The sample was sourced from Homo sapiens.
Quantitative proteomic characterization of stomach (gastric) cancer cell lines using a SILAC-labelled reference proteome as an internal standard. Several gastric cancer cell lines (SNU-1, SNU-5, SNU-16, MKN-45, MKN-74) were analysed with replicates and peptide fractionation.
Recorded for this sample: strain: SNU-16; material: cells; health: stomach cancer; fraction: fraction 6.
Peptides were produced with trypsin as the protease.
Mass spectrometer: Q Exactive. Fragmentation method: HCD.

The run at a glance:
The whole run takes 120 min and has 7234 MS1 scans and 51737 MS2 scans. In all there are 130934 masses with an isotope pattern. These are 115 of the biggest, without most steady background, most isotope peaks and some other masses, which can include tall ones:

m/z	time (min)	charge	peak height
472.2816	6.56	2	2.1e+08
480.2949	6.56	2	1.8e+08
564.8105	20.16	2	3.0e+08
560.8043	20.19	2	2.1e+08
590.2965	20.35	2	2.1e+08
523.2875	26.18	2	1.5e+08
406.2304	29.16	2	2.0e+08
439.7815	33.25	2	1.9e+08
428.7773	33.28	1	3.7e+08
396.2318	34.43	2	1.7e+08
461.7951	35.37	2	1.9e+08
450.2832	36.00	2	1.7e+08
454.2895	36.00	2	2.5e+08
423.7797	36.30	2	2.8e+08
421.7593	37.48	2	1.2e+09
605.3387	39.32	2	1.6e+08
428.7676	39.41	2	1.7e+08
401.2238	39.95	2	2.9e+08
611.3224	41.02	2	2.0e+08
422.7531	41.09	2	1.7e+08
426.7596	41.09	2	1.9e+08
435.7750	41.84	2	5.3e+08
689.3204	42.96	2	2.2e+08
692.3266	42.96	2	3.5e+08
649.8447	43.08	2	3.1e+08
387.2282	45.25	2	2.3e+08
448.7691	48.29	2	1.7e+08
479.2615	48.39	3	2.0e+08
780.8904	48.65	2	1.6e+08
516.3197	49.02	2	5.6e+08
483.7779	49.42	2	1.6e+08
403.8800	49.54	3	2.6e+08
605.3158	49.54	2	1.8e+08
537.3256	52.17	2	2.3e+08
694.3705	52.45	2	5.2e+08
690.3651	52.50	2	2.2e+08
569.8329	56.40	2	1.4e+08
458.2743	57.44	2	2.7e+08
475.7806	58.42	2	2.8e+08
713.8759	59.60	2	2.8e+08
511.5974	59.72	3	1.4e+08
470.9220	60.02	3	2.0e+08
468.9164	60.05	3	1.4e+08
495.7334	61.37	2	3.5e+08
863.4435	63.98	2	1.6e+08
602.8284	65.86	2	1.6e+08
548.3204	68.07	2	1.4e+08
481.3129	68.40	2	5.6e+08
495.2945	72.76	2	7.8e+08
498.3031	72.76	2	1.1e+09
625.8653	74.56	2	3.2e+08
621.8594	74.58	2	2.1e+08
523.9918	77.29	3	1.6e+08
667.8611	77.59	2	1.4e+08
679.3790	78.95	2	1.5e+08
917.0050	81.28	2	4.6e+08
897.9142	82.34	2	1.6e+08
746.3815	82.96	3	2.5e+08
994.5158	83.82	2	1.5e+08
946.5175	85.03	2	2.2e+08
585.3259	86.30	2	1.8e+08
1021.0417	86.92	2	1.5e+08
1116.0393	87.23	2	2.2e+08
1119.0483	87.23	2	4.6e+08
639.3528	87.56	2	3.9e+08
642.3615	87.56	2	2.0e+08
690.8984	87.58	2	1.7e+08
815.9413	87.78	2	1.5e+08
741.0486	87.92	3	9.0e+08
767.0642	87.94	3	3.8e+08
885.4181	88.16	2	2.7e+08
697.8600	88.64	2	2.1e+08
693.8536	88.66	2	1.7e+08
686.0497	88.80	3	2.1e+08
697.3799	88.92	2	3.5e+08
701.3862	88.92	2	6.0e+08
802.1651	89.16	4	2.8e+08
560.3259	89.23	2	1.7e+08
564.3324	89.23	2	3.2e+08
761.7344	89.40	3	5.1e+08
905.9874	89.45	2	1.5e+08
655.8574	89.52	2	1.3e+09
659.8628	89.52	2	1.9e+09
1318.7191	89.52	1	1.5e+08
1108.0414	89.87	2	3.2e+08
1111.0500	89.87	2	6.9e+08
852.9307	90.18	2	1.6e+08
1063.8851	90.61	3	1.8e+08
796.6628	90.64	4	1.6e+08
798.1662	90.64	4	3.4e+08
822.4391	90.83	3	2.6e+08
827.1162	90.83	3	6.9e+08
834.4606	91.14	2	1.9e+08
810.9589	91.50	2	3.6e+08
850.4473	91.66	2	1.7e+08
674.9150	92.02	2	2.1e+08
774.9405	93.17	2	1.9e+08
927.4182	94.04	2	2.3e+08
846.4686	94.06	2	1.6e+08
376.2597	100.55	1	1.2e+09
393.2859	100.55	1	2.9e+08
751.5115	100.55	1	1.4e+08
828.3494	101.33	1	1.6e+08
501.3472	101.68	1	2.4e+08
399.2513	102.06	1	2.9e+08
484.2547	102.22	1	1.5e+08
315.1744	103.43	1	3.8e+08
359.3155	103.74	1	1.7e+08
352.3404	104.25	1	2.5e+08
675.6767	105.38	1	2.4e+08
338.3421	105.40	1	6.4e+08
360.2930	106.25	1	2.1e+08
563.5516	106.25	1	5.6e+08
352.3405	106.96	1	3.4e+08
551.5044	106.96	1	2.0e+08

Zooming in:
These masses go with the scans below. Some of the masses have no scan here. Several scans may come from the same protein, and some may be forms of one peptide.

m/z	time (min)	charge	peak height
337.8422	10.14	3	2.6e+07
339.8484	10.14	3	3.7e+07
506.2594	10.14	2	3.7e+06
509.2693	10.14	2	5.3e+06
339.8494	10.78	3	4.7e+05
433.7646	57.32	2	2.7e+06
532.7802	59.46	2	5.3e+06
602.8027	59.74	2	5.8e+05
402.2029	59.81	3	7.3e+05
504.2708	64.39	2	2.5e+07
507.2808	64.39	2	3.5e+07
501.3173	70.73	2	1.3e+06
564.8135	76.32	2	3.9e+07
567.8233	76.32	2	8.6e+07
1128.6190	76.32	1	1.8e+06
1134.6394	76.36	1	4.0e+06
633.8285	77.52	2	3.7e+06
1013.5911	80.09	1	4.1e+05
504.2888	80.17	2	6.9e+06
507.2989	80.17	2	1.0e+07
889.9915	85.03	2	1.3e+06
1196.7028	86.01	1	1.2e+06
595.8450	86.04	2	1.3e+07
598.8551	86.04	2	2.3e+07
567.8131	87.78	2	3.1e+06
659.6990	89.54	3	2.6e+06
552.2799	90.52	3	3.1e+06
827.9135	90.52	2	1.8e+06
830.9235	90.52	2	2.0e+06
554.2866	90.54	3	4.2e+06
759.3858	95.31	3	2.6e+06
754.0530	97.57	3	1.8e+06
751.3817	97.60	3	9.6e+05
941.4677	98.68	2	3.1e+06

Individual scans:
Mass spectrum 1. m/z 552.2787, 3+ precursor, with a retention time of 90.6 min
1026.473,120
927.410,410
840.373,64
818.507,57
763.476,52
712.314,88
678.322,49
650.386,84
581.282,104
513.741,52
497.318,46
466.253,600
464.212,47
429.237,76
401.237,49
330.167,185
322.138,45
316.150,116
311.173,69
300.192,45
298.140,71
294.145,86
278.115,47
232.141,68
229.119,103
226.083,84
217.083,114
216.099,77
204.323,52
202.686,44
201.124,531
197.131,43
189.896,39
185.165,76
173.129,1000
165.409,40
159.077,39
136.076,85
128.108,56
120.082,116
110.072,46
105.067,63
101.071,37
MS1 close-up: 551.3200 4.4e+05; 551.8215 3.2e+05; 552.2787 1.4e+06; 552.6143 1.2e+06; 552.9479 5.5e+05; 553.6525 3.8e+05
Identified fragments: 232.14 = y2 +GR | 466.25 = y4 +PH | 581.28 = y5 +D | 712.31 = y6 +M | 840.37 = y7 +Q | 927.41 = y8 +S | 464.21 = y8 2+ | 1026.47 = y9 +V | 513.74 = y9 2+ | 678.32 = y12 2+ +TDL | 201.12 = b2 +SI | 300.19 = b3 +V | 401.24 = b4 +T | 173.13 = a2 | 216.10 = int SQ | 217.08 = int TD | 229.12 = int DL | 298.14 = int VTD-H2O | 316.15 = int VTD | 330.17 = int TDL | 429.24 = int IVTD | 101.07 = immonium Q | 110.07 = immonium H
Possible sequences:
1) SIVTDLVSQMDPHGR (99%)

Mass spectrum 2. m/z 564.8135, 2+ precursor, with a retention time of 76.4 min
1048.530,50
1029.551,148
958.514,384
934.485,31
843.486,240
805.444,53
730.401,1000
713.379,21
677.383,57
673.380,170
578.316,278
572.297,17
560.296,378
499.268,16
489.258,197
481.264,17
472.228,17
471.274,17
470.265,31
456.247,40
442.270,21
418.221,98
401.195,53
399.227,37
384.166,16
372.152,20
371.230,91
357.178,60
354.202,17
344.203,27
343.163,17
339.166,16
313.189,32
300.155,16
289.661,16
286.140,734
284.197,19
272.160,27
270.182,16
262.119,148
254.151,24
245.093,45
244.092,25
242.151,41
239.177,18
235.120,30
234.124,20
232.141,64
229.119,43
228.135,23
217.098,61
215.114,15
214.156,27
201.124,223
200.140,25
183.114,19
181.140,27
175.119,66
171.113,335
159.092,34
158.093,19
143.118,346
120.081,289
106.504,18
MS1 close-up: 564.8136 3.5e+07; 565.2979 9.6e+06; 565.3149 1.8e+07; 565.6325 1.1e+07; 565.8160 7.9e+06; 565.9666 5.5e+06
Identified fragments: 175.12 = y1 +R | 232.14 = y2 +G | 418.22 = y3 +W | 489.26 = y4 +A | 560.30 = y5 +A | 673.38 = y6 +L | 730.40 = y7 +G | 843.49 = y8 +I | 958.51 = y9 +D | 1029.55 = y10 +A | 171.11 = b2 +VA | 286.14 = b3 +D | 399.23 = b4 +I | 456.25 = b5 +G | 158.09 = y1-NH3 | 215.11 = y2-NH3 | 401.20 = y3-NH3 | 472.23 = y4-NH3 | 713.38 = y7-NH3 | 143.12 = a2 | 371.23 = a4 | 201.12 = int DI-CO | 229.12 = int DI | 242.15 = int GLA | 284.20 = int IGL | 300.16 = int ADI | 313.19 = int GLAA | 357.18 = int ADIG | 159.09 = immonium W
Possible sequences:
1) VADIGLAAWGR (99%)

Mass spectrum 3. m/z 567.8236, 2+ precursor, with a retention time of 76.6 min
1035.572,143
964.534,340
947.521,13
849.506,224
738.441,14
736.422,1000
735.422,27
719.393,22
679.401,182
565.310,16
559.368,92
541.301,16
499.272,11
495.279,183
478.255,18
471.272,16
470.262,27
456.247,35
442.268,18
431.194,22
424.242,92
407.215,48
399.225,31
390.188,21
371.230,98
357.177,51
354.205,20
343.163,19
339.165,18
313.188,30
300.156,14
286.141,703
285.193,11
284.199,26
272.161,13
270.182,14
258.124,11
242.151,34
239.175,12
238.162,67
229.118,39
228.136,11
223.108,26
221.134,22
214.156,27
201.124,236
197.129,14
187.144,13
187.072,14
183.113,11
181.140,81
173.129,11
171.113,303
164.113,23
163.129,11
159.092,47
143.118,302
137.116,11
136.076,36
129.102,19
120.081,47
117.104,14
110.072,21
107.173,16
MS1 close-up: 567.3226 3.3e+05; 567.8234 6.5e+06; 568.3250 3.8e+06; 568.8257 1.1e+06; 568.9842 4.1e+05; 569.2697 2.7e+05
Against scan 2, the neutral mass is about 6.02 Da heavier. Recurring here: scan 2's b2, b3, b4 and b5. Shifted by that mass: scan 2's y1 to 181.14, y2 to 238.16, y3 to 424.24, y4 to 495.28, y6 to 679.40.
Identified fragments: 181.14 = y1 +R(+6.02) | 238.16 = y2 +G | 424.24 = y3 +W | 495.28 = y4 +A | 679.40 = y6 +LA | 736.42 = y7 +G | 849.51 = y8 +I | 964.53 = y9 +D | 1035.57 = y10 +A | 171.11 = b2 +VA | 286.14 = b3 +D | 399.23 = b4 +I | 456.25 = b5 +G | 163.13 = y1-H2O | 164.11 = y1-NH3 | 221.13 = y2-NH3 | 407.22 = y3-NH3 | 478.26 = y4-NH3 | 719.39 = y7-NH3 | 143.12 = a2 | 371.23 = a4 | 187.07 = int AD | 201.12 = int DI-CO | 229.12 = int DI | 242.15 = int GLA | 258.12 = int AW | 284.20 = int IGL | 300.16 = int ADI | 313.19 = int GLAA | 357.18 = int ADIG | 159.09 = immonium W
Possible sequences:
1) VADIGLAAWGR(+6.02) (99%)

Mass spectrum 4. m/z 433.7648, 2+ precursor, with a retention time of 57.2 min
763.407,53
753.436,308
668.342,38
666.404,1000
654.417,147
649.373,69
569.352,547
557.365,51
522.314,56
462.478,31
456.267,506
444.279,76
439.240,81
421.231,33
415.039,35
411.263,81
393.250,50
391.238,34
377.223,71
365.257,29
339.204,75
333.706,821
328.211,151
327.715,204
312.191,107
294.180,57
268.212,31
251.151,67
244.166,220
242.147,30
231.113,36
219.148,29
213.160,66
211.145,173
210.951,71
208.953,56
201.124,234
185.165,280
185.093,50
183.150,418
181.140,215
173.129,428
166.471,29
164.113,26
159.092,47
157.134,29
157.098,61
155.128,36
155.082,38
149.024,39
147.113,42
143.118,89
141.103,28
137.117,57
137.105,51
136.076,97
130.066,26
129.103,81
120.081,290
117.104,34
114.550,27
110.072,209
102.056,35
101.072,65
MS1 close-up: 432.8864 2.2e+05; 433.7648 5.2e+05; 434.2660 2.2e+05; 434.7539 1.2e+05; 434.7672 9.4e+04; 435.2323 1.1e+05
Identified fragments: 181.14 = y1 +R(+6.02) | 328.21 = y2 +F | 456.27 = y3 +Q | 569.35 = y4 +L | 666.40 = y5 +P | 333.71 = y5 2+ | 753.44 = y6 +S | 377.22 = y6 2+ | 201.12 = b2 +IS | 411.26 = b4 +PL | 164.11 = y1-NH3 | 439.24 = y3-NH3 | 649.37 = y5-NH3 | 393.25 = b4-H2O | 173.13 = a2 | 157.10 = int SP-CO | 183.15 = int PL-CO | 185.09 = int SP | 211.15 = int PL | 339.20 = int PLQ | 101.07 = immonium Q | 120.08 = immonium F
Possible sequences:
1) ISPLQFR(+6.02) (98%)

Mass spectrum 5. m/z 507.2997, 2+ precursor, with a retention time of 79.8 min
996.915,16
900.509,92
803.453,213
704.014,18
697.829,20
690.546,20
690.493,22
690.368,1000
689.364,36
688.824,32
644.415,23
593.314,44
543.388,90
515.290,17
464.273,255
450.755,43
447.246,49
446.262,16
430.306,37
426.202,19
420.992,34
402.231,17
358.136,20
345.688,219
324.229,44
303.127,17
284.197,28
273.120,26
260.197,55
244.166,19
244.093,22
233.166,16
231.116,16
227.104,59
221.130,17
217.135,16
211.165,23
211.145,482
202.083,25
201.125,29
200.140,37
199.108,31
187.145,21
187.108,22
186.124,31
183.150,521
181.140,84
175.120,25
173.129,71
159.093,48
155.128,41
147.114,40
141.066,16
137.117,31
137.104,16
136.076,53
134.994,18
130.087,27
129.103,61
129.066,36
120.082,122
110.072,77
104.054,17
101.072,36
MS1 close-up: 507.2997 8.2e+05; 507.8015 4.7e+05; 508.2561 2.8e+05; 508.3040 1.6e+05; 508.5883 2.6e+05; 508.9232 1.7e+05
Identified fragments: 181.14 = y1 +R(+6.02) | 464.27 = y3 +PW | 593.31 = y4 +E | 690.37 = y5 +P | 345.69 = y5 2+ | 803.45 = y6 +L | 402.23 = y6 2+ | 900.51 = y7 +P | 450.76 = y7 2+ | 211.15 = b2 +LP | 324.23 = b3 +L | 446.26 = y3-H2O | 447.25 = y3-NH3 | 183.15 = a2 | 199.11 = int PE-CO | 227.10 = int PE | 159.09 = immonium W
Possible sequences:
1) LPLPEPWR(+6.02) (99%)

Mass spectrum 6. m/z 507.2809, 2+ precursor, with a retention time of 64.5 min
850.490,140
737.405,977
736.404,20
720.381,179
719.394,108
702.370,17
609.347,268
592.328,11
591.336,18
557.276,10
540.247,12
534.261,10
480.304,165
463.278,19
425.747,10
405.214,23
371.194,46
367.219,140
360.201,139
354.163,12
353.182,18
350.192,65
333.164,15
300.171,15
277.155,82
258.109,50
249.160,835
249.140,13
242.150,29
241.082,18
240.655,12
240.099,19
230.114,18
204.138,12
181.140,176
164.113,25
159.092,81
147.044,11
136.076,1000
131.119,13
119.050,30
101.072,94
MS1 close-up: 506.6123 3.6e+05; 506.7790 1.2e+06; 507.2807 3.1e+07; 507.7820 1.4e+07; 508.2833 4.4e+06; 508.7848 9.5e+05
Identified fragments: 181.14 = y1 +R(+6.02) | 367.22 = y2 +W | 480.30 = y3 +L | 609.35 = y4 +E | 737.41 = y5 +Q | 850.49 = y6 +I | 425.75 = y6 2+ | 277.16 = b2 +YI | 405.21 = b3 +Q | 534.26 = b4 +E | 164.11 = y1-NH3 | 350.19 = y2-NH3 | 463.28 = y3-NH3 | 591.34 = y4-H2O | 719.39 = y5-H2O | 720.38 = y5-NH3 | 360.20 = y5-H2O 2+ | 249.16 = a2 | 230.11 = int QE-CO | 240.10 = int QE-H2O | 242.15 = int IQ | 258.11 = int QE | 300.17 = int LW | 353.18 = int IQE-H2O | 371.19 = int IQE | 557.28 = int QELW | 101.07 = immonium Q | 136.08 = immonium Y | 159.09 = immonium W
Possible sequences:
1) YIQELWR(+6.02) (99%)

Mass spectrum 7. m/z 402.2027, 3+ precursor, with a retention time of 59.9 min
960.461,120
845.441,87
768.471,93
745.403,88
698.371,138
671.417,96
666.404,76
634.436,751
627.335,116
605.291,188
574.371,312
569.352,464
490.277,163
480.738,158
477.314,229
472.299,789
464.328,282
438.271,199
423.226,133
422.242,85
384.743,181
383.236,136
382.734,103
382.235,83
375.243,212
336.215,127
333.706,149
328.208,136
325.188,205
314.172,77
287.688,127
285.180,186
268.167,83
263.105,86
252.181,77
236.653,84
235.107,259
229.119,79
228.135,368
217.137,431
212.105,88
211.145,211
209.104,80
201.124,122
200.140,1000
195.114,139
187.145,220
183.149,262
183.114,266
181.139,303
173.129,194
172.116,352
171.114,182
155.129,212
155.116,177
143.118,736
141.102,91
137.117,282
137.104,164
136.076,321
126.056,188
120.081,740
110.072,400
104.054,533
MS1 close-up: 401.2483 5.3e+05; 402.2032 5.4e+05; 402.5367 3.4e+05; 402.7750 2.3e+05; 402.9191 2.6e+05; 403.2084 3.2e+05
Identified fragments: 155.13 = y1 +K(+8.01) | 490.28 = y4 +STF | 627.34 = y5 +H | 314.17 = y5 2+ | 698.37 = y6 +A | 845.44 = y7 +F | 423.23 = y7 2+ | 960.46 = y8 +D | 480.74 = y8 2+ | 137.12 = y1-H2O | 217.14 = a2 | 104.05 = immonium M | 110.07 = immonium H | 120.08 = immonium F
Possible sequences:
1) MIDFAHSTFK(+8.01) (85%)
2) anything else (15%)

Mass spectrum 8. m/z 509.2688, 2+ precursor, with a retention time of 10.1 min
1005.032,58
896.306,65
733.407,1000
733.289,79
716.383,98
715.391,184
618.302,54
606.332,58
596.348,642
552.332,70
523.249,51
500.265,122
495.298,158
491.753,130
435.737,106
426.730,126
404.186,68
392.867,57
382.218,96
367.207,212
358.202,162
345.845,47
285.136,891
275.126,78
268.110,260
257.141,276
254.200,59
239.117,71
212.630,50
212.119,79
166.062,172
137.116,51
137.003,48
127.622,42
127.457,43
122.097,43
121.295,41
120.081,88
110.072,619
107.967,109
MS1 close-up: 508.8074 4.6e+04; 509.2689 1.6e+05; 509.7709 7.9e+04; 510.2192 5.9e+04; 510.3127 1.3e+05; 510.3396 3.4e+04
Identified fragments: 382.22 = y4 | 495.30 = y5 +I | 596.35 = y6 +T | 733.41 = y7 +H | 367.21 = y7 2+ | 435.74 = y8 2+ +H | 285.14 = b2 +FH | 523.25 = b4 +HT | 715.39 = y7-H2O | 716.38 = y7-NH3 | 358.20 = y7-H2O 2+ | 426.73 = y8-H2O 2+ | 404.19 = b3-H2O | 257.14 = a2 | 500.27 = parent-H2O 2+ | 239.12 = int HT | 275.13 = int HH | 110.07 = immonium H | 120.08 = immonium F
Possible sequences:
1) FHHTIGGSR(+6.02) (98%)

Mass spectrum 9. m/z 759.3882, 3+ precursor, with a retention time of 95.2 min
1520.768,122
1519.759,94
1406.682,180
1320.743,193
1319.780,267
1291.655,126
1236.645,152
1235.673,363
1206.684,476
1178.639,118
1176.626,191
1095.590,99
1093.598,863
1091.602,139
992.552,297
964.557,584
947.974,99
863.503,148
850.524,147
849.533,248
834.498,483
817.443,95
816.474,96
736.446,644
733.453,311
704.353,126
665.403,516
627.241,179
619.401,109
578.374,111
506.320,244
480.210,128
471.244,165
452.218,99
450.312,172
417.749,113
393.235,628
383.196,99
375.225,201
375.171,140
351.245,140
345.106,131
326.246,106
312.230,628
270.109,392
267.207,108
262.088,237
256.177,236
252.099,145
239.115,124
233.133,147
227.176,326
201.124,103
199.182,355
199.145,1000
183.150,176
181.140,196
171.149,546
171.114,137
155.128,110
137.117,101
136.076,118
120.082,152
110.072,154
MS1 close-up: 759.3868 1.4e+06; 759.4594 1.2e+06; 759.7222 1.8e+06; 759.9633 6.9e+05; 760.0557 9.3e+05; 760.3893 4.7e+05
Identified fragments: 155.13 = y1 +K(+8.01) | 256.18 = y2 +T | 393.24 = y3 +H | 506.32 = y4 +I | 619.40 = y5 +L | 733.45 = y6 +N | 834.50 = y7 +T | 417.75 = y7 2+ | 1176.63 = y11 | 1291.66 = y12 +D | 1406.68 = y13 +D | 1519.76 = y14 +L | 270.11 = b3 +DGP | 383.20 = b4 +L | 137.12 = y1-H2O | 375.23 = y3-H2O | 816.47 = y7-H2O | 252.10 = b3-H2O | 480.21 = b5-NH3 | 627.24 = b6-NH3 | 345.11 = int DDGG | 375.17 = int LNM(+15.99) | 110.07 = immonium H | 1520.77 = y14 M+1
Possible sequences:
1) DGPLNM(+15.99)ILDDGGDLTNLIHTK(+8.01) (99%)

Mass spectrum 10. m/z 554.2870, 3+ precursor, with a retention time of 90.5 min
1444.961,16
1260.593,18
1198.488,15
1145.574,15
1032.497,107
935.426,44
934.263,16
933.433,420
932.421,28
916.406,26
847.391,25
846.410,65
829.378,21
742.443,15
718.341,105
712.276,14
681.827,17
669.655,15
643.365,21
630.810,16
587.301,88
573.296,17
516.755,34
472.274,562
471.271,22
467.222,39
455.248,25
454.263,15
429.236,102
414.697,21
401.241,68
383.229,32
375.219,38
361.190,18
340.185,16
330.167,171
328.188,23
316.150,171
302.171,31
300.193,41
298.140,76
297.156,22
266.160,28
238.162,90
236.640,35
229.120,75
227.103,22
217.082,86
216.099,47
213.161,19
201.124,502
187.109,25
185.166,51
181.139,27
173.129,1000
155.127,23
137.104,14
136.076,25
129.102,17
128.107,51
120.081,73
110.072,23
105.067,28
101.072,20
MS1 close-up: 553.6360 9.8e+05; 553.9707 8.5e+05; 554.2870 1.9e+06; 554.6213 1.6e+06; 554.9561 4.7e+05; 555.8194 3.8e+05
Relative to scan 1, the neutral mass is about 6.02 Da heavier. Recurring here: that scan's b2, b3 and b4. Moved by the same mass: scan 1's y2 to 238.16, y4 to 472.27, y5 to 587.30, y6 to 718.34, y8 to 933.43.
Identified fragments: 181.14 = y1 +R(+6.02) | 238.16 = y2 +G | 375.22 = y3 +H | 472.27 = y4 +P | 236.64 = y4 2+ | 587.30 = y5 +D | 718.34 = y6 +M | 933.43 = y8 +SQ | 467.22 = y8 2+ | 1032.50 = y9 +V | 516.76 = y9 2+ | 573.30 = y10 2+ +L | 630.81 = y11 2+ +D | 201.12 = b2 +SI | 300.19 = b3 +V | 401.24 = b4 +T | 454.26 = y4-H2O | 455.25 = y4-NH3 | 829.38 = y7-NH3 | 414.70 = y7-H2O 2+ | 916.41 = y8-NH3 | 383.23 = b4-H2O | 173.13 = a2 | 185.17 = int IV-CO | 187.11 = int VS | 213.16 = int IV | 216.10 = int SQ | 217.08 = int TD | 229.12 = int DL | 298.14 = int VTD-H2O | 316.15 = int VTD | 328.19 = int DLV | 330.17 = int TDL | 429.24 = int IVTD | 101.07 = immonium Q | 110.07 = immonium H
Possible sequences:
1) SIVTDLVSQMDPHGR(+6.02) (99%)

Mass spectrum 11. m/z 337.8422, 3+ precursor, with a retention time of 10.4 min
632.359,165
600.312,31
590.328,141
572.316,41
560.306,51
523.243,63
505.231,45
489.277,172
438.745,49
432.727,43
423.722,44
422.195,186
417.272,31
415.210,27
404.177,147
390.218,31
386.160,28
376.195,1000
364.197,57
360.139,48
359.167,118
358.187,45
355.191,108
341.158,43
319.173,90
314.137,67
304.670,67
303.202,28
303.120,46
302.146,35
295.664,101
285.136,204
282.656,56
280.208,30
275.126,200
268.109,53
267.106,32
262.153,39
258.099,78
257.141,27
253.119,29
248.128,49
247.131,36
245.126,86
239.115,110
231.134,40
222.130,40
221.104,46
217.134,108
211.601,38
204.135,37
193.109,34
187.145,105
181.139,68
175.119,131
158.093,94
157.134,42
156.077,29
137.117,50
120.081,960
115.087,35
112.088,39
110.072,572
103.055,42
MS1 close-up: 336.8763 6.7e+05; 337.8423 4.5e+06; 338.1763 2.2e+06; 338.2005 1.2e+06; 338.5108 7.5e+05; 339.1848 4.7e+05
Against scan 8, the neutral mass is about 6.02 Da lighter. The peaks in common include that scan's b2 and b4. Shifted by that mass, divided by the ion's charge: scan 8's y4 to 376.20, y5 to 489.28, y6 to 590.33, y7 2+ to 364.20, y8 2+ to 432.73.
Identified fragments: 175.12 = y1 +R | 262.15 = y2 +S | 319.17 = y3 +G | 376.20 = y4 +G | 489.28 = y5 +I | 590.33 = y6 +T | 295.66 = y6 2+ | 364.20 = y7 2+ +H | 432.73 = y8 2+ +H | 285.14 = b2 +FH | 422.20 = b3 +H | 211.60 = b3 2+ | 523.24 = b4 +T | 158.09 = y1-NH3 | 245.13 = y2-NH3 | 302.15 = y3-NH3 | 358.19 = y4-H2O | 359.17 = y4-NH3 | 572.32 = y6-H2O | 355.19 = y7-H2O 2+ | 423.72 = y8-H2O 2+ | 505.23 = b4-H2O | 253.12 = b4-H2O 2+ | 257.14 = a2 | 221.10 = int HT-H2O | 239.12 = int HT | 247.13 = int HH-CO | 275.13 = int HH | 110.07 = immonium H | 112.09 = immonium R-NH3 | 120.08 = immonium F
Possible sequences:
1) FHHTIGGSR (99%)

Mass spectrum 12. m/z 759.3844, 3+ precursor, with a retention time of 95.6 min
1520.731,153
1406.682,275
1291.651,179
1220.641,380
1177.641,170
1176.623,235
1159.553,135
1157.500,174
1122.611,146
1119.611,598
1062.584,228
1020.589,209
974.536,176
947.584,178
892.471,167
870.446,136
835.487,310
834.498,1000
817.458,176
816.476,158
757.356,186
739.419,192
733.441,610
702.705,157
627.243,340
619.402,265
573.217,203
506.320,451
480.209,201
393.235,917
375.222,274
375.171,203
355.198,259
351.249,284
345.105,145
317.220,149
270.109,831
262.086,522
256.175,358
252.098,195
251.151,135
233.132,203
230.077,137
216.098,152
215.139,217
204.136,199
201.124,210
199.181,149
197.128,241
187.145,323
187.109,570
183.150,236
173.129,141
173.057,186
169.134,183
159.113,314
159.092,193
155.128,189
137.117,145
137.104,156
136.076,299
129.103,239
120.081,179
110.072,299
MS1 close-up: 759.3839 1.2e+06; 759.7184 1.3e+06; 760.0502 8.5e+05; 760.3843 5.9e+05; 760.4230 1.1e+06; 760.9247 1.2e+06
Same precursor as scan 9 and at about the same time. Recurring here: that scan's y2, y3, y4, y5, y6, y7, y12 and y13.
Identified fragments: 155.13 = y1 +K(+8.01) | 256.18 = y2 +T | 393.24 = y3 +H | 506.32 = y4 +I | 619.40 = y5 +L | 733.44 = y6 +N | 834.50 = y7 +T | 947.58 = y8 +L | 1062.58 = y9 +D | 1119.61 = y10 +G | 1291.65 = y12 +DG | 1406.68 = y13 +D | 173.06 = b2 +DG | 270.11 = b3 +P | 757.36 = b7 | 870.45 = b8 +L | 1157.50 = b11 +DDG | 137.12 = y1-H2O | 375.22 = y3-H2O | 816.48 = y7-H2O | 817.46 = y7-NH3 | 252.10 = b3-H2O | 480.21 = b5-NH3 | 627.24 = b6-NH3 | 187.15 = int LT-CO | 197.13 = int LT-H2O | 215.14 = int LT | 216.10 = int TN | 230.08 = int DGG | 251.15 = int IH | 262.09 = int NM(+15.99) | 345.11 = int DDGG | 375.17 = int LNM(+15.99) | 110.07 = immonium H
Possible sequences:
1) DGPLNM(+15.99)ILDDGGDLTNLIHTK(+8.01) (99%)

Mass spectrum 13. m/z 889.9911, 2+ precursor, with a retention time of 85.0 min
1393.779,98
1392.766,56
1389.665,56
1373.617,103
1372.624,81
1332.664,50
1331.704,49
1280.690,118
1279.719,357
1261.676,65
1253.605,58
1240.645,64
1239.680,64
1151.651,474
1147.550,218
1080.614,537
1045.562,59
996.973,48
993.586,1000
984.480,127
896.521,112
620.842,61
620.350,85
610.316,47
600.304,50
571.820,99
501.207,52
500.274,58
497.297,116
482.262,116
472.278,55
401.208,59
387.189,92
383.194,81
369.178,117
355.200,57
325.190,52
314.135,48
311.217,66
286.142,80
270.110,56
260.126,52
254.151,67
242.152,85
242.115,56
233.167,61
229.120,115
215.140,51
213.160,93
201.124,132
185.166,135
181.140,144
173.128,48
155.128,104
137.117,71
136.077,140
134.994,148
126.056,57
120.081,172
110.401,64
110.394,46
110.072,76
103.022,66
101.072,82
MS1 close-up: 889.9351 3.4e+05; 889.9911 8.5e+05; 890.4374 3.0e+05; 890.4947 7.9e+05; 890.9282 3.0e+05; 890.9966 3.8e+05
Identified fragments: 181.14 = y1 +R(+6.02) | 896.52 = y8 | 993.59 = y9 +P | 497.30 = y9 2+ | 1080.61 = y10 +S | 1151.65 = y11 +A | 1279.72 = y12 +Q | 229.12 = b2 +VE | 286.14 = b3 +G | 387.19 = b4 +T | 500.27 = b5 +L | 369.18 = b4-H2O | 482.26 = b5-H2O | 610.32 = b6-H2O | 201.12 = a2 | 472.28 = a5 | 215.14 = int TL | 242.15 = int LQ | 401.21 = int EGTL | 101.07 = immonium Q | 136.08 = immonium Y
Possible sequences:
1) VEGTLQASPPGYLTALR(+6.02) (99%)

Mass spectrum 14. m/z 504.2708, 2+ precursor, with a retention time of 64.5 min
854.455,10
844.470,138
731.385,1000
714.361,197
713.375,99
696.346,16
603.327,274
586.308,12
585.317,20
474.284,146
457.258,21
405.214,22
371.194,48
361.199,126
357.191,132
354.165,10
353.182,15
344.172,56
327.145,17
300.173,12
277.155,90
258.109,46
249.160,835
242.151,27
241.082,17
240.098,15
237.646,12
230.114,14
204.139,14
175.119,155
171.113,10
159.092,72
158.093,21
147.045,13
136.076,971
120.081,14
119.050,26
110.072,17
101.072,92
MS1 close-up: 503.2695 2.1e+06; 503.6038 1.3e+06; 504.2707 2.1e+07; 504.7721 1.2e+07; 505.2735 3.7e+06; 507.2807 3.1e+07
Against scan 6, this peptide measures about 6.02 Da lighter. Shared peaks include scan 6's b2 and b3. Shifted by that mass: that scan's y1 to 175.12, y2 to 361.20, y3 to 474.28, y4 to 603.33, y5 to 731.39.
Identified fragments: 175.12 = y1 +R | 361.20 = y2 +W | 474.28 = y3 +L | 603.33 = y4 +E | 731.39 = y5 +Q | 844.47 = y6 +I | 277.16 = b2 +YI | 405.21 = b3 +Q | 158.09 = y1-NH3 | 344.17 = y2-NH3 | 457.26 = y3-NH3 | 585.32 = y4-H2O | 713.38 = y5-H2O | 714.36 = y5-NH3 | 357.19 = y5-H2O 2+ | 249.16 = a2 | 230.11 = int QE-CO | 240.10 = int QE-H2O | 242.15 = int IQ | 258.11 = int QE | 300.17 = int LW | 353.18 = int IQE-H2O | 371.19 = int IQE | 101.07 = immonium Q | 136.08 = immonium Y | 159.09 = immonium W
Possible sequences:
1) YIQELWR (99%)

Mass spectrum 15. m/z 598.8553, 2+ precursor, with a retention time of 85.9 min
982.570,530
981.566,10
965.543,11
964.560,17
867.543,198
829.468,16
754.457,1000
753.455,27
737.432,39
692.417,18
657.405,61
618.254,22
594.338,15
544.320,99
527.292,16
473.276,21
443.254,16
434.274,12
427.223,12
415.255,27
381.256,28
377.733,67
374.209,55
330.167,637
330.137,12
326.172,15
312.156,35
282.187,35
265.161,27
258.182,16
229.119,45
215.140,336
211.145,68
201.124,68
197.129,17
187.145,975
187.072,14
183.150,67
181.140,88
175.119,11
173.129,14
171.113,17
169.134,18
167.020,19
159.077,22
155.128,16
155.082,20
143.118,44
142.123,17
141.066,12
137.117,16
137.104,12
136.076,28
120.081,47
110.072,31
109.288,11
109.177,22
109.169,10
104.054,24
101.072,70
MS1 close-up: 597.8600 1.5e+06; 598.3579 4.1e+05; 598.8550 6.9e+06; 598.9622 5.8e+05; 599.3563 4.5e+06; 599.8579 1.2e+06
Identified fragments: 181.14 = y1 +R(+6.02) | 282.19 = y2 +T | 381.26 = y3 +V | 544.32 = y4 +Y | 657.41 = y5 +I | 754.46 = y6 +P | 377.73 = y6 2+ | 867.54 = y7 +L | 434.27 = y7 2+ | 982.57 = y8 +D | 215.14 = b2 +TL | 330.17 = b3 +D | 443.25 = b4 +L | 265.16 = y2-NH3 | 527.29 = y4-NH3 | 737.43 = y6-NH3 | 964.56 = y8-H2O | 965.54 = y8-NH3 | 197.13 = b2-H2O | 312.16 = b3-H2O | 187.15 = a2 | 415.26 = a4 | 173.13 = int VT-CO | 183.15 = int LP-CO | 201.12 = int VT | 211.15 = int LP | 229.12 = int LD | 326.17 = int DLP | 374.21 = int PIY | 473.28 = int PIYV | 136.08 = immonium Y
Possible sequences:
1) TLDLPIYVTR(+6.02) (99%)

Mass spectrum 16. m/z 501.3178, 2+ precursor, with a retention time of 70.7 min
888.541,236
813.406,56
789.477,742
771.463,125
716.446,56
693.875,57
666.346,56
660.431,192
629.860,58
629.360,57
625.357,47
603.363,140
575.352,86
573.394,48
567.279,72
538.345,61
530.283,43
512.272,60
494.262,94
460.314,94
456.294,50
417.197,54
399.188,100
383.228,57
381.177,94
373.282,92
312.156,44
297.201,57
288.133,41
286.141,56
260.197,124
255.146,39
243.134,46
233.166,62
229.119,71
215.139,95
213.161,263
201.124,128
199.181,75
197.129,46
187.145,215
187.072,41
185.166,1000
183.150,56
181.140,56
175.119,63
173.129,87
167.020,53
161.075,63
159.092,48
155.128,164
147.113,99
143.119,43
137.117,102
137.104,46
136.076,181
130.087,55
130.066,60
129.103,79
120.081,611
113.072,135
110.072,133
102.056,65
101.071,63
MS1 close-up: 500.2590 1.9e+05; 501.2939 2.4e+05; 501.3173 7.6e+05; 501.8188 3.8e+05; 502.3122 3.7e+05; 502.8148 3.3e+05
Identified fragments: 147.11 = y1 +K | 260.20 = y2 +L | 373.28 = y3 +L | 460.31 = y4 +S | 573.39 = y5 +L | 660.43 = y6 +S | 789.48 = y7 +E | 888.54 = y8 +V | 213.16 = b2 +IV | 129.10 = y1-H2O | 130.09 = y1-NH3 | 771.46 = y7-H2O | 185.17 = a2 | 173.13 = int SL-CO | 201.12 = int SL | 229.12 = int VE | 417.20 = int ESLS | 102.06 = immonium E
Possible sequences:
1) IVESLSLLK (99%)

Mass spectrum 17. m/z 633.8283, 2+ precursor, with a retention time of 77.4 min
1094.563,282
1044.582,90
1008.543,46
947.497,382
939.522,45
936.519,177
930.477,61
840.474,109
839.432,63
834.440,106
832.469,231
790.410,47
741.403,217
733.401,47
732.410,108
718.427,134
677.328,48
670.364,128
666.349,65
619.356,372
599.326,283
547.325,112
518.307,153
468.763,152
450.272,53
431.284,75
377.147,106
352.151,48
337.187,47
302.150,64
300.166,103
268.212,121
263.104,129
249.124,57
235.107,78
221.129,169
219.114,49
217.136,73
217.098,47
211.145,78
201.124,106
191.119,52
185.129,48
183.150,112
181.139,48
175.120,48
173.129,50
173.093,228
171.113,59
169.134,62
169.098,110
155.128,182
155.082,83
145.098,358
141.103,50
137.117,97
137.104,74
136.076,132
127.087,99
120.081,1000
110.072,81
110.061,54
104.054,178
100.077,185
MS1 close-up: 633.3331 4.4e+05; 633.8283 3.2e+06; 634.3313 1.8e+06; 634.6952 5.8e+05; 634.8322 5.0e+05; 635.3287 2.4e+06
Identified fragments: 155.13 = y1 +K(+8.01) | 268.21 = y2 +L | 518.31 = y4 +SY | 619.36 = y5 +T | 718.43 = y6 +V | 832.47 = y7 +N | 947.50 = y8 +D | 1094.56 = y9 +F | 173.09 = b2 +AT | 137.12 = y1-H2O | 930.48 = y8-NH3 | 155.08 = b2-H2O | 302.15 = b3-H2O | 145.10 = a2 | 173.13 = int VT-CO | 201.12 = int VT | 221.13 = int TF-CO | 235.11 = int FD-CO | 249.12 = int TF | 263.10 = int FD | 352.15 = int TSY | 377.15 = int FDN | 120.08 = immonium F | 136.08 = immonium Y
Possible sequences:
1) ATFDNVTSYLK(+8.01) (99%)

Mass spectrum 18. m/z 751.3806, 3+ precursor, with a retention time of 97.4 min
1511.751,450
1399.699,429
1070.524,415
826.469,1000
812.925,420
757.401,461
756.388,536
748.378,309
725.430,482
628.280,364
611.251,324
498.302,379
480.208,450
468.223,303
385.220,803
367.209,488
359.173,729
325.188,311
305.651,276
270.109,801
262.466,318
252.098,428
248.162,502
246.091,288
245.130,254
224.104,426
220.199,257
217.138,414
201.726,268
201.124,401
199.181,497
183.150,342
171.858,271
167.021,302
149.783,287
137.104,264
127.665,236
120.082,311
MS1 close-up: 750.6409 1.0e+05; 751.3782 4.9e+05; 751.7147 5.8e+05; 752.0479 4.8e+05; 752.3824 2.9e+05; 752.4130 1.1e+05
Identified fragments: 248.16 = y2 +TK | 385.22 = y3 +H | 498.30 = y4 +I | 725.43 = y6 +NL | 826.47 = y7 +T | 1511.75 = y14 | 756.39 = y14 2+ | 812.93 = y15 2+ +I | 270.11 = b3 +DGP | 628.28 = b6 +LNM | 367.21 = y3-H2O | 252.10 = b3-H2O | 480.21 = b5-NH3 | 611.25 = b6-NH3 | 217.14 = int MI-CO | 245.13 = int MI | 246.09 = int NM | 325.19 = int PLN | 359.17 = int LNM
Possible sequences:
1) DGPLNMILDDGGDLTNLIHTK (90%)

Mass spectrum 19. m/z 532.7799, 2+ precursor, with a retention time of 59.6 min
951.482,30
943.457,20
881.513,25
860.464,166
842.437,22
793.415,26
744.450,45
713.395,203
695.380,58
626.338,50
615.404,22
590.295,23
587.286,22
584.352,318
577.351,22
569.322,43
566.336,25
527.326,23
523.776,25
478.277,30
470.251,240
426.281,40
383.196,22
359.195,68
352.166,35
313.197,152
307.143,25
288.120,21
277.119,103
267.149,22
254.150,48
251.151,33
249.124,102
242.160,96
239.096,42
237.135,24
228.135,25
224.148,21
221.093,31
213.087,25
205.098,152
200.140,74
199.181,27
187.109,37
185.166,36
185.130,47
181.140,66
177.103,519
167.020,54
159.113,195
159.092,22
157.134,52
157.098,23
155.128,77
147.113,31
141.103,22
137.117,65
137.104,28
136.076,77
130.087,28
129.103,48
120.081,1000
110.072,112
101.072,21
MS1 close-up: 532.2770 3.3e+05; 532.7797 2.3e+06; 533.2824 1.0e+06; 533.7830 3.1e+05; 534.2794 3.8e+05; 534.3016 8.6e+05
Identified fragments: 155.13 = y1 +K(+8.01) | 242.16 = y2 +S | 313.20 = y3 +A | 426.28 = y4 +I | 527.33 = y5 +T | 584.35 = y6 +G | 713.40 = y7 +E | 860.46 = y8 +F | 205.10 = b2 +GF | 352.17 = b3 +F | 137.12 = y1-H2O | 224.15 = y2-H2O | 566.34 = y6-H2O | 695.38 = y7-H2O | 177.10 = a2 | 523.78 = parent-H2O 2+ | 157.13 = int IA-CO | 185.13 = int IA | 249.12 = int FE-CO | 277.12 = int FE | 288.12 = int EGT | 120.08 = immonium F
Possible sequences:
1) GFFEGTIASK(+8.01) (99%)

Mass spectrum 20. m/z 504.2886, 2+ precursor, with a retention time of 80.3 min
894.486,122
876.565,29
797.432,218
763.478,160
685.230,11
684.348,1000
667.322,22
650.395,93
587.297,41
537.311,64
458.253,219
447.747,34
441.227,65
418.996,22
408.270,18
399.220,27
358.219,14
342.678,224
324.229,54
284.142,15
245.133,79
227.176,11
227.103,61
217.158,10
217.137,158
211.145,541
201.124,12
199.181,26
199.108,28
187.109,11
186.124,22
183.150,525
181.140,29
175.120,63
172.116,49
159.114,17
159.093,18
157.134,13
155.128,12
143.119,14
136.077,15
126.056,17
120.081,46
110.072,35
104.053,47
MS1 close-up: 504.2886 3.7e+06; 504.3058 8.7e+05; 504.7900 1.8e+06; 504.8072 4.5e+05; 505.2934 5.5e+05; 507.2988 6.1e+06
Against scan 5, the neutral mass is about 6.02 Da lighter. Shared peaks include scan 5's b2 and b3. Shifted by that mass, divided by the ion's charge: that scan's y1 to 175.12, y3 to 458.25, y4 to 587.30, y5 to 684.35, y5 2+ to 342.68.
Identified fragments: 175.12 = y1 +R | 458.25 = y3 +PW | 587.30 = y4 +E | 684.35 = y5 +P | 342.68 = y5 2+ | 797.43 = y6 +L | 399.22 = y6 2+ | 894.49 = y7 +P | 447.75 = y7 2+ | 211.15 = b2 +LP | 324.23 = b3 +L | 441.23 = y3-NH3 | 667.32 = y5-NH3 | 183.15 = a2 | 199.11 = int PE-CO | 227.10 = int PE | 284.14 = int PW | 159.09 = immonium W
Possible sequences:
1) LPLPEPWR (99%)

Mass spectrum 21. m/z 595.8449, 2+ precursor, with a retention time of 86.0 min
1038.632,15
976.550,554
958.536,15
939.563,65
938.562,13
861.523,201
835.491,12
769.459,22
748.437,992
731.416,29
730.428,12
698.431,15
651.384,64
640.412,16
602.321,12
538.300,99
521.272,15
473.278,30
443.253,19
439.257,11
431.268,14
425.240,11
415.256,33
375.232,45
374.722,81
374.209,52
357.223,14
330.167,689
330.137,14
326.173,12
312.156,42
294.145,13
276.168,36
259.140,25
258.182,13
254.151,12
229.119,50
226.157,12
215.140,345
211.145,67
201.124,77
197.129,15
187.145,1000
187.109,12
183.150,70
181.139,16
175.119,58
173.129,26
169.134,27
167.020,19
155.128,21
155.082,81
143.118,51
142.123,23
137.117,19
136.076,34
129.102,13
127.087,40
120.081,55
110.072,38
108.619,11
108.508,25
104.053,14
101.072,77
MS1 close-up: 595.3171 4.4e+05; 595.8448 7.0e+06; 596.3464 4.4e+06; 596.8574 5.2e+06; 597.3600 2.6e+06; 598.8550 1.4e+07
Against scan 15, this peptide measures about 6.02 Da lighter. Shared peaks include scan 15's b2, b3 and b4. Shifted by that mass: scan 15's y1 to 175.12, y2 to 276.17, y3 to 375.23, y4 to 538.30, y5 to 651.38.
Identified fragments: 175.12 = y1 +R | 276.17 = y2 +T | 375.23 = y3 +V | 538.30 = y4 +Y | 651.38 = y5 +I | 748.44 = y6 +P | 374.72 = y6 2+ | 861.52 = y7 +L | 431.27 = y7 2+ | 976.55 = y8 +D | 215.14 = b2 +TL | 330.17 = b3 +D | 443.25 = b4 +L | 259.14 = y2-NH3 | 357.22 = y3-H2O | 521.27 = y4-NH3 | 730.43 = y6-H2O | 731.42 = y6-NH3 | 958.54 = y8-H2O | 197.13 = b2-H2O | 312.16 = b3-H2O | 425.24 = b4-H2O | 187.15 = a2 | 415.26 = a4 | 173.13 = int VT-CO | 183.15 = int LP-CO | 201.12 = int VT | 211.15 = int LP | 229.12 = int LD | 326.17 = int DLP | 374.21 = int PIY | 439.26 = int LDLP | 473.28 = int PIYV | 136.08 = immonium Y
Possible sequences:
1) TLDLPIYVTR (99%)

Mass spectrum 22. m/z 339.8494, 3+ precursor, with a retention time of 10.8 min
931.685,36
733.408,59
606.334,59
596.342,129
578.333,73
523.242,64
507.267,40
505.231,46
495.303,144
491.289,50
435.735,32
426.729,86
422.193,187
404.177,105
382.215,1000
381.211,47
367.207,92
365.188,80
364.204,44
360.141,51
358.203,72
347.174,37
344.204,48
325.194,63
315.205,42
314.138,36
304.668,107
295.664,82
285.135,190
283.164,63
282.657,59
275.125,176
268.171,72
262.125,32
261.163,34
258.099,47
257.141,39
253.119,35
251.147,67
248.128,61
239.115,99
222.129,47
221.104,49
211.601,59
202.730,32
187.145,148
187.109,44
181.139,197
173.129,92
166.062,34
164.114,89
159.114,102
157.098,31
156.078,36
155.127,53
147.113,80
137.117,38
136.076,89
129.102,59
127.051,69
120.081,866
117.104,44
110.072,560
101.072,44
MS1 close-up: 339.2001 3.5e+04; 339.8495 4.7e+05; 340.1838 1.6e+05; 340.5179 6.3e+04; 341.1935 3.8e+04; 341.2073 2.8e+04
The same neutral mass as scan 8, at another charge. The peaks in common include that scan's b2, b4, y4, y5, y6, y7, y7 2+ and y8 2+.
Identified fragments: 181.14 = y1 +R(+6.02) | 268.17 = y2 +S | 325.19 = y3 +G | 382.22 = y4 +G | 495.30 = y5 +I | 596.34 = y6 +T | 733.41 = y7 +H | 367.21 = y7 2+ | 435.74 = y8 2+ +H | 285.14 = b2 +FH | 422.19 = b3 +H | 211.60 = b3 2+ | 523.24 = b4 +T | 262.13 = b4 2+ | 347.17 = b6 2+ +IG | 164.11 = y1-NH3 | 251.15 = y2-NH3 | 364.20 = y4-H2O | 365.19 = y4-NH3 | 578.33 = y6-H2O | 358.20 = y7-H2O 2+ | 426.73 = y8-H2O 2+ | 505.23 = b4-H2O | 253.12 = b4-H2O 2+ | 257.14 = a2 | 221.10 = int HT-H2O | 239.12 = int HT | 275.13 = int HH | 110.07 = immonium H | 120.08 = immonium F
Possible sequences:
1) FHHTIGGSR(+6.02) (99%)

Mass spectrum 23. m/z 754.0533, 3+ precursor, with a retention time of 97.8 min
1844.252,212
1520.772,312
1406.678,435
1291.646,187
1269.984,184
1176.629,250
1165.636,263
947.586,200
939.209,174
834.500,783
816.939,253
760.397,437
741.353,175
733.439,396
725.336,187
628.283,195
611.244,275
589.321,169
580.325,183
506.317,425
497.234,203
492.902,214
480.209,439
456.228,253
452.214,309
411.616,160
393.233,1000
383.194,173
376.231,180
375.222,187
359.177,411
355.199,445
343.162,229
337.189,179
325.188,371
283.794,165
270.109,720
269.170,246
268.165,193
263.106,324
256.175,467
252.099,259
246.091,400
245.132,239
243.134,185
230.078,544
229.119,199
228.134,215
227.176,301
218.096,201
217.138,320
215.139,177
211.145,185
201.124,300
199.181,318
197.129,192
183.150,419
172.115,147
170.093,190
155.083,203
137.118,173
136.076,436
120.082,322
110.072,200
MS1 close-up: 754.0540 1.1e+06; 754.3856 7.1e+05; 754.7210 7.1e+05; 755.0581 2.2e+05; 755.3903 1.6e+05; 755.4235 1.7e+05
Relative to scan 18, the neutral mass is about 8.02 Da heavier. Shared peaks include that scan's b3 and b6. Moved by the same mass: that scan's y2 to 256.18, y3 to 393.23, y4 to 506.32, y6 to 733.44, y7 to 834.50.
Identified fragments: 256.18 = y2 +TK(+8.01) | 393.23 = y3 +H | 506.32 = y4 +I | 733.44 = y6 +NL | 834.50 = y7 +T | 947.59 = y8 +L | 1176.63 = y11 +GGD | 1406.68 = y13 +DD | 760.40 = y14 2+ +L | 816.94 = y15 2+ +I | 270.11 = b3 +DGP | 383.19 = b4 +L | 497.23 = b5 +N | 628.28 = b6 +M | 741.35 = b7 +I | 137.12 = y1-H2O | 375.22 = y3-H2O | 252.10 = b3-H2O | 480.21 = b5-NH3 | 611.24 = b6-NH3 | 355.20 = a4 | 230.08 = int DGG | 268.17 = int GPL | 325.19 = int PLN | 343.16 = int GGDL | 359.18 = int LNM | 456.23 = int PLNM | 110.07 = immonium H
Possible sequences:
1) DGPLNMILDDGGDLTNLIHTK(+8.01) (99%)

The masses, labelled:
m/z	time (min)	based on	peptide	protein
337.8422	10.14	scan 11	FHHTIGGSR	RPL15
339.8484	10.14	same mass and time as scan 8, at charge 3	FHHTIGGSR(+6.02)	RPL15
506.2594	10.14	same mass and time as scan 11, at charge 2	FHHTIGGSR	RPL15
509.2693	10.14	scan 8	FHHTIGGSR(+6.02)	RPL15
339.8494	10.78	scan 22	FHHTIGGSR(+6.02)	RPL15
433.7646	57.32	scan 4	ISPLQFR(+6.02)	COPA (or a close relative)
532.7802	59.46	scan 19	GFFEGTIASK(+8.01)	COPA
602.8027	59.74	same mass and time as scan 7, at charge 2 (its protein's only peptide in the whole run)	MIDFAHSTFK(+8.01)	IP6K1 (rests on one peptide)
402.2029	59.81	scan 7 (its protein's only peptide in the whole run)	MIDFAHSTFK(+8.01)	IP6K1 (rests on one peptide)
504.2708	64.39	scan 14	YIQELWR	RPL15
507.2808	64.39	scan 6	YIQELWR(+6.02)	RPL15
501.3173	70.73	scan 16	IVESLSLLK	OPA1
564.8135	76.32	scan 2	VADIGLAAWGR	AHCY
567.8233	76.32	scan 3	VADIGLAAWGR(+6.02)	AHCY
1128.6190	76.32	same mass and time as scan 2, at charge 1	VADIGLAAWGR	AHCY
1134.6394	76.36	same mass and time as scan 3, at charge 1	VADIGLAAWGR(+6.02)	AHCY
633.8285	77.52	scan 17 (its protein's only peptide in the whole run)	ATFDNVTSYLK(+8.01)	WDR4 (rests on one peptide)
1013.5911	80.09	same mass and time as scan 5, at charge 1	LPLPEPWR(+6.02)	MYG1
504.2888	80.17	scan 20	LPLPEPWR	MYG1
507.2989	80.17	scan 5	LPLPEPWR(+6.02)	MYG1
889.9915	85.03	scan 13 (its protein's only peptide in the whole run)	VEGTLQASPPGYLTALR(+6.02)	ENTPD6 (rests on one peptide)
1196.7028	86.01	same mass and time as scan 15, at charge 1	TLDLPIYVTR(+6.02)	COPA
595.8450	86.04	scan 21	TLDLPIYVTR	COPA
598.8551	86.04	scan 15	TLDLPIYVTR(+6.02)	COPA
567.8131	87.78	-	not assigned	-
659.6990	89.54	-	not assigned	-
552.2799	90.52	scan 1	SIVTDLVSQMDPHGR	OPA1
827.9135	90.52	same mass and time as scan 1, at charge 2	SIVTDLVSQMDPHGR	OPA1
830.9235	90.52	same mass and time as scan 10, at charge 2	SIVTDLVSQMDPHGR(+6.02)	OPA1
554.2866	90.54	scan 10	SIVTDLVSQMDPHGR(+6.02)	OPA1
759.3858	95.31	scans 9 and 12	DGPLNM(+15.99)ILDDGGDLTNLIHTK(+8.01)	AHCY
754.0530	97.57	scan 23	DGPLNMILDDGGDLTNLIHTK(+8.01)	AHCY
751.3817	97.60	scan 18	DGPLNMILDDGGDLTNLIHTK	AHCY
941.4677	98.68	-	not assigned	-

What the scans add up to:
- Scans 1, 10 and 16: 2 peptides of Dynamin-like GTPase OPA1, mitochondrial (OPA1, O60313). These scans cover residues 172-180 and 446-460 of its 960 residues.
- Scans 2, 3, 9, 12, 18 and 23: 2 peptides of Adenosylhomocysteinase (AHCY, P23526). These scans cover residues 9-19 and 122-142 of its 432 residues.
- Scans 4, 15, 19 and 21: 3 peptides of Coatomer subunit alpha (COPA, P53621). These scans cover residues 563-572, 816-825 and 1218-1224 of its 1224 residues. 1 of the peptides could also come from a close relative.
- Scans 6, 8, 11, 14 and 22: 2 peptides of Large ribosomal subunit protein eL15 (RPL15, P61313). These scans cover residues 6-12 and 180-188 of its 204 residues.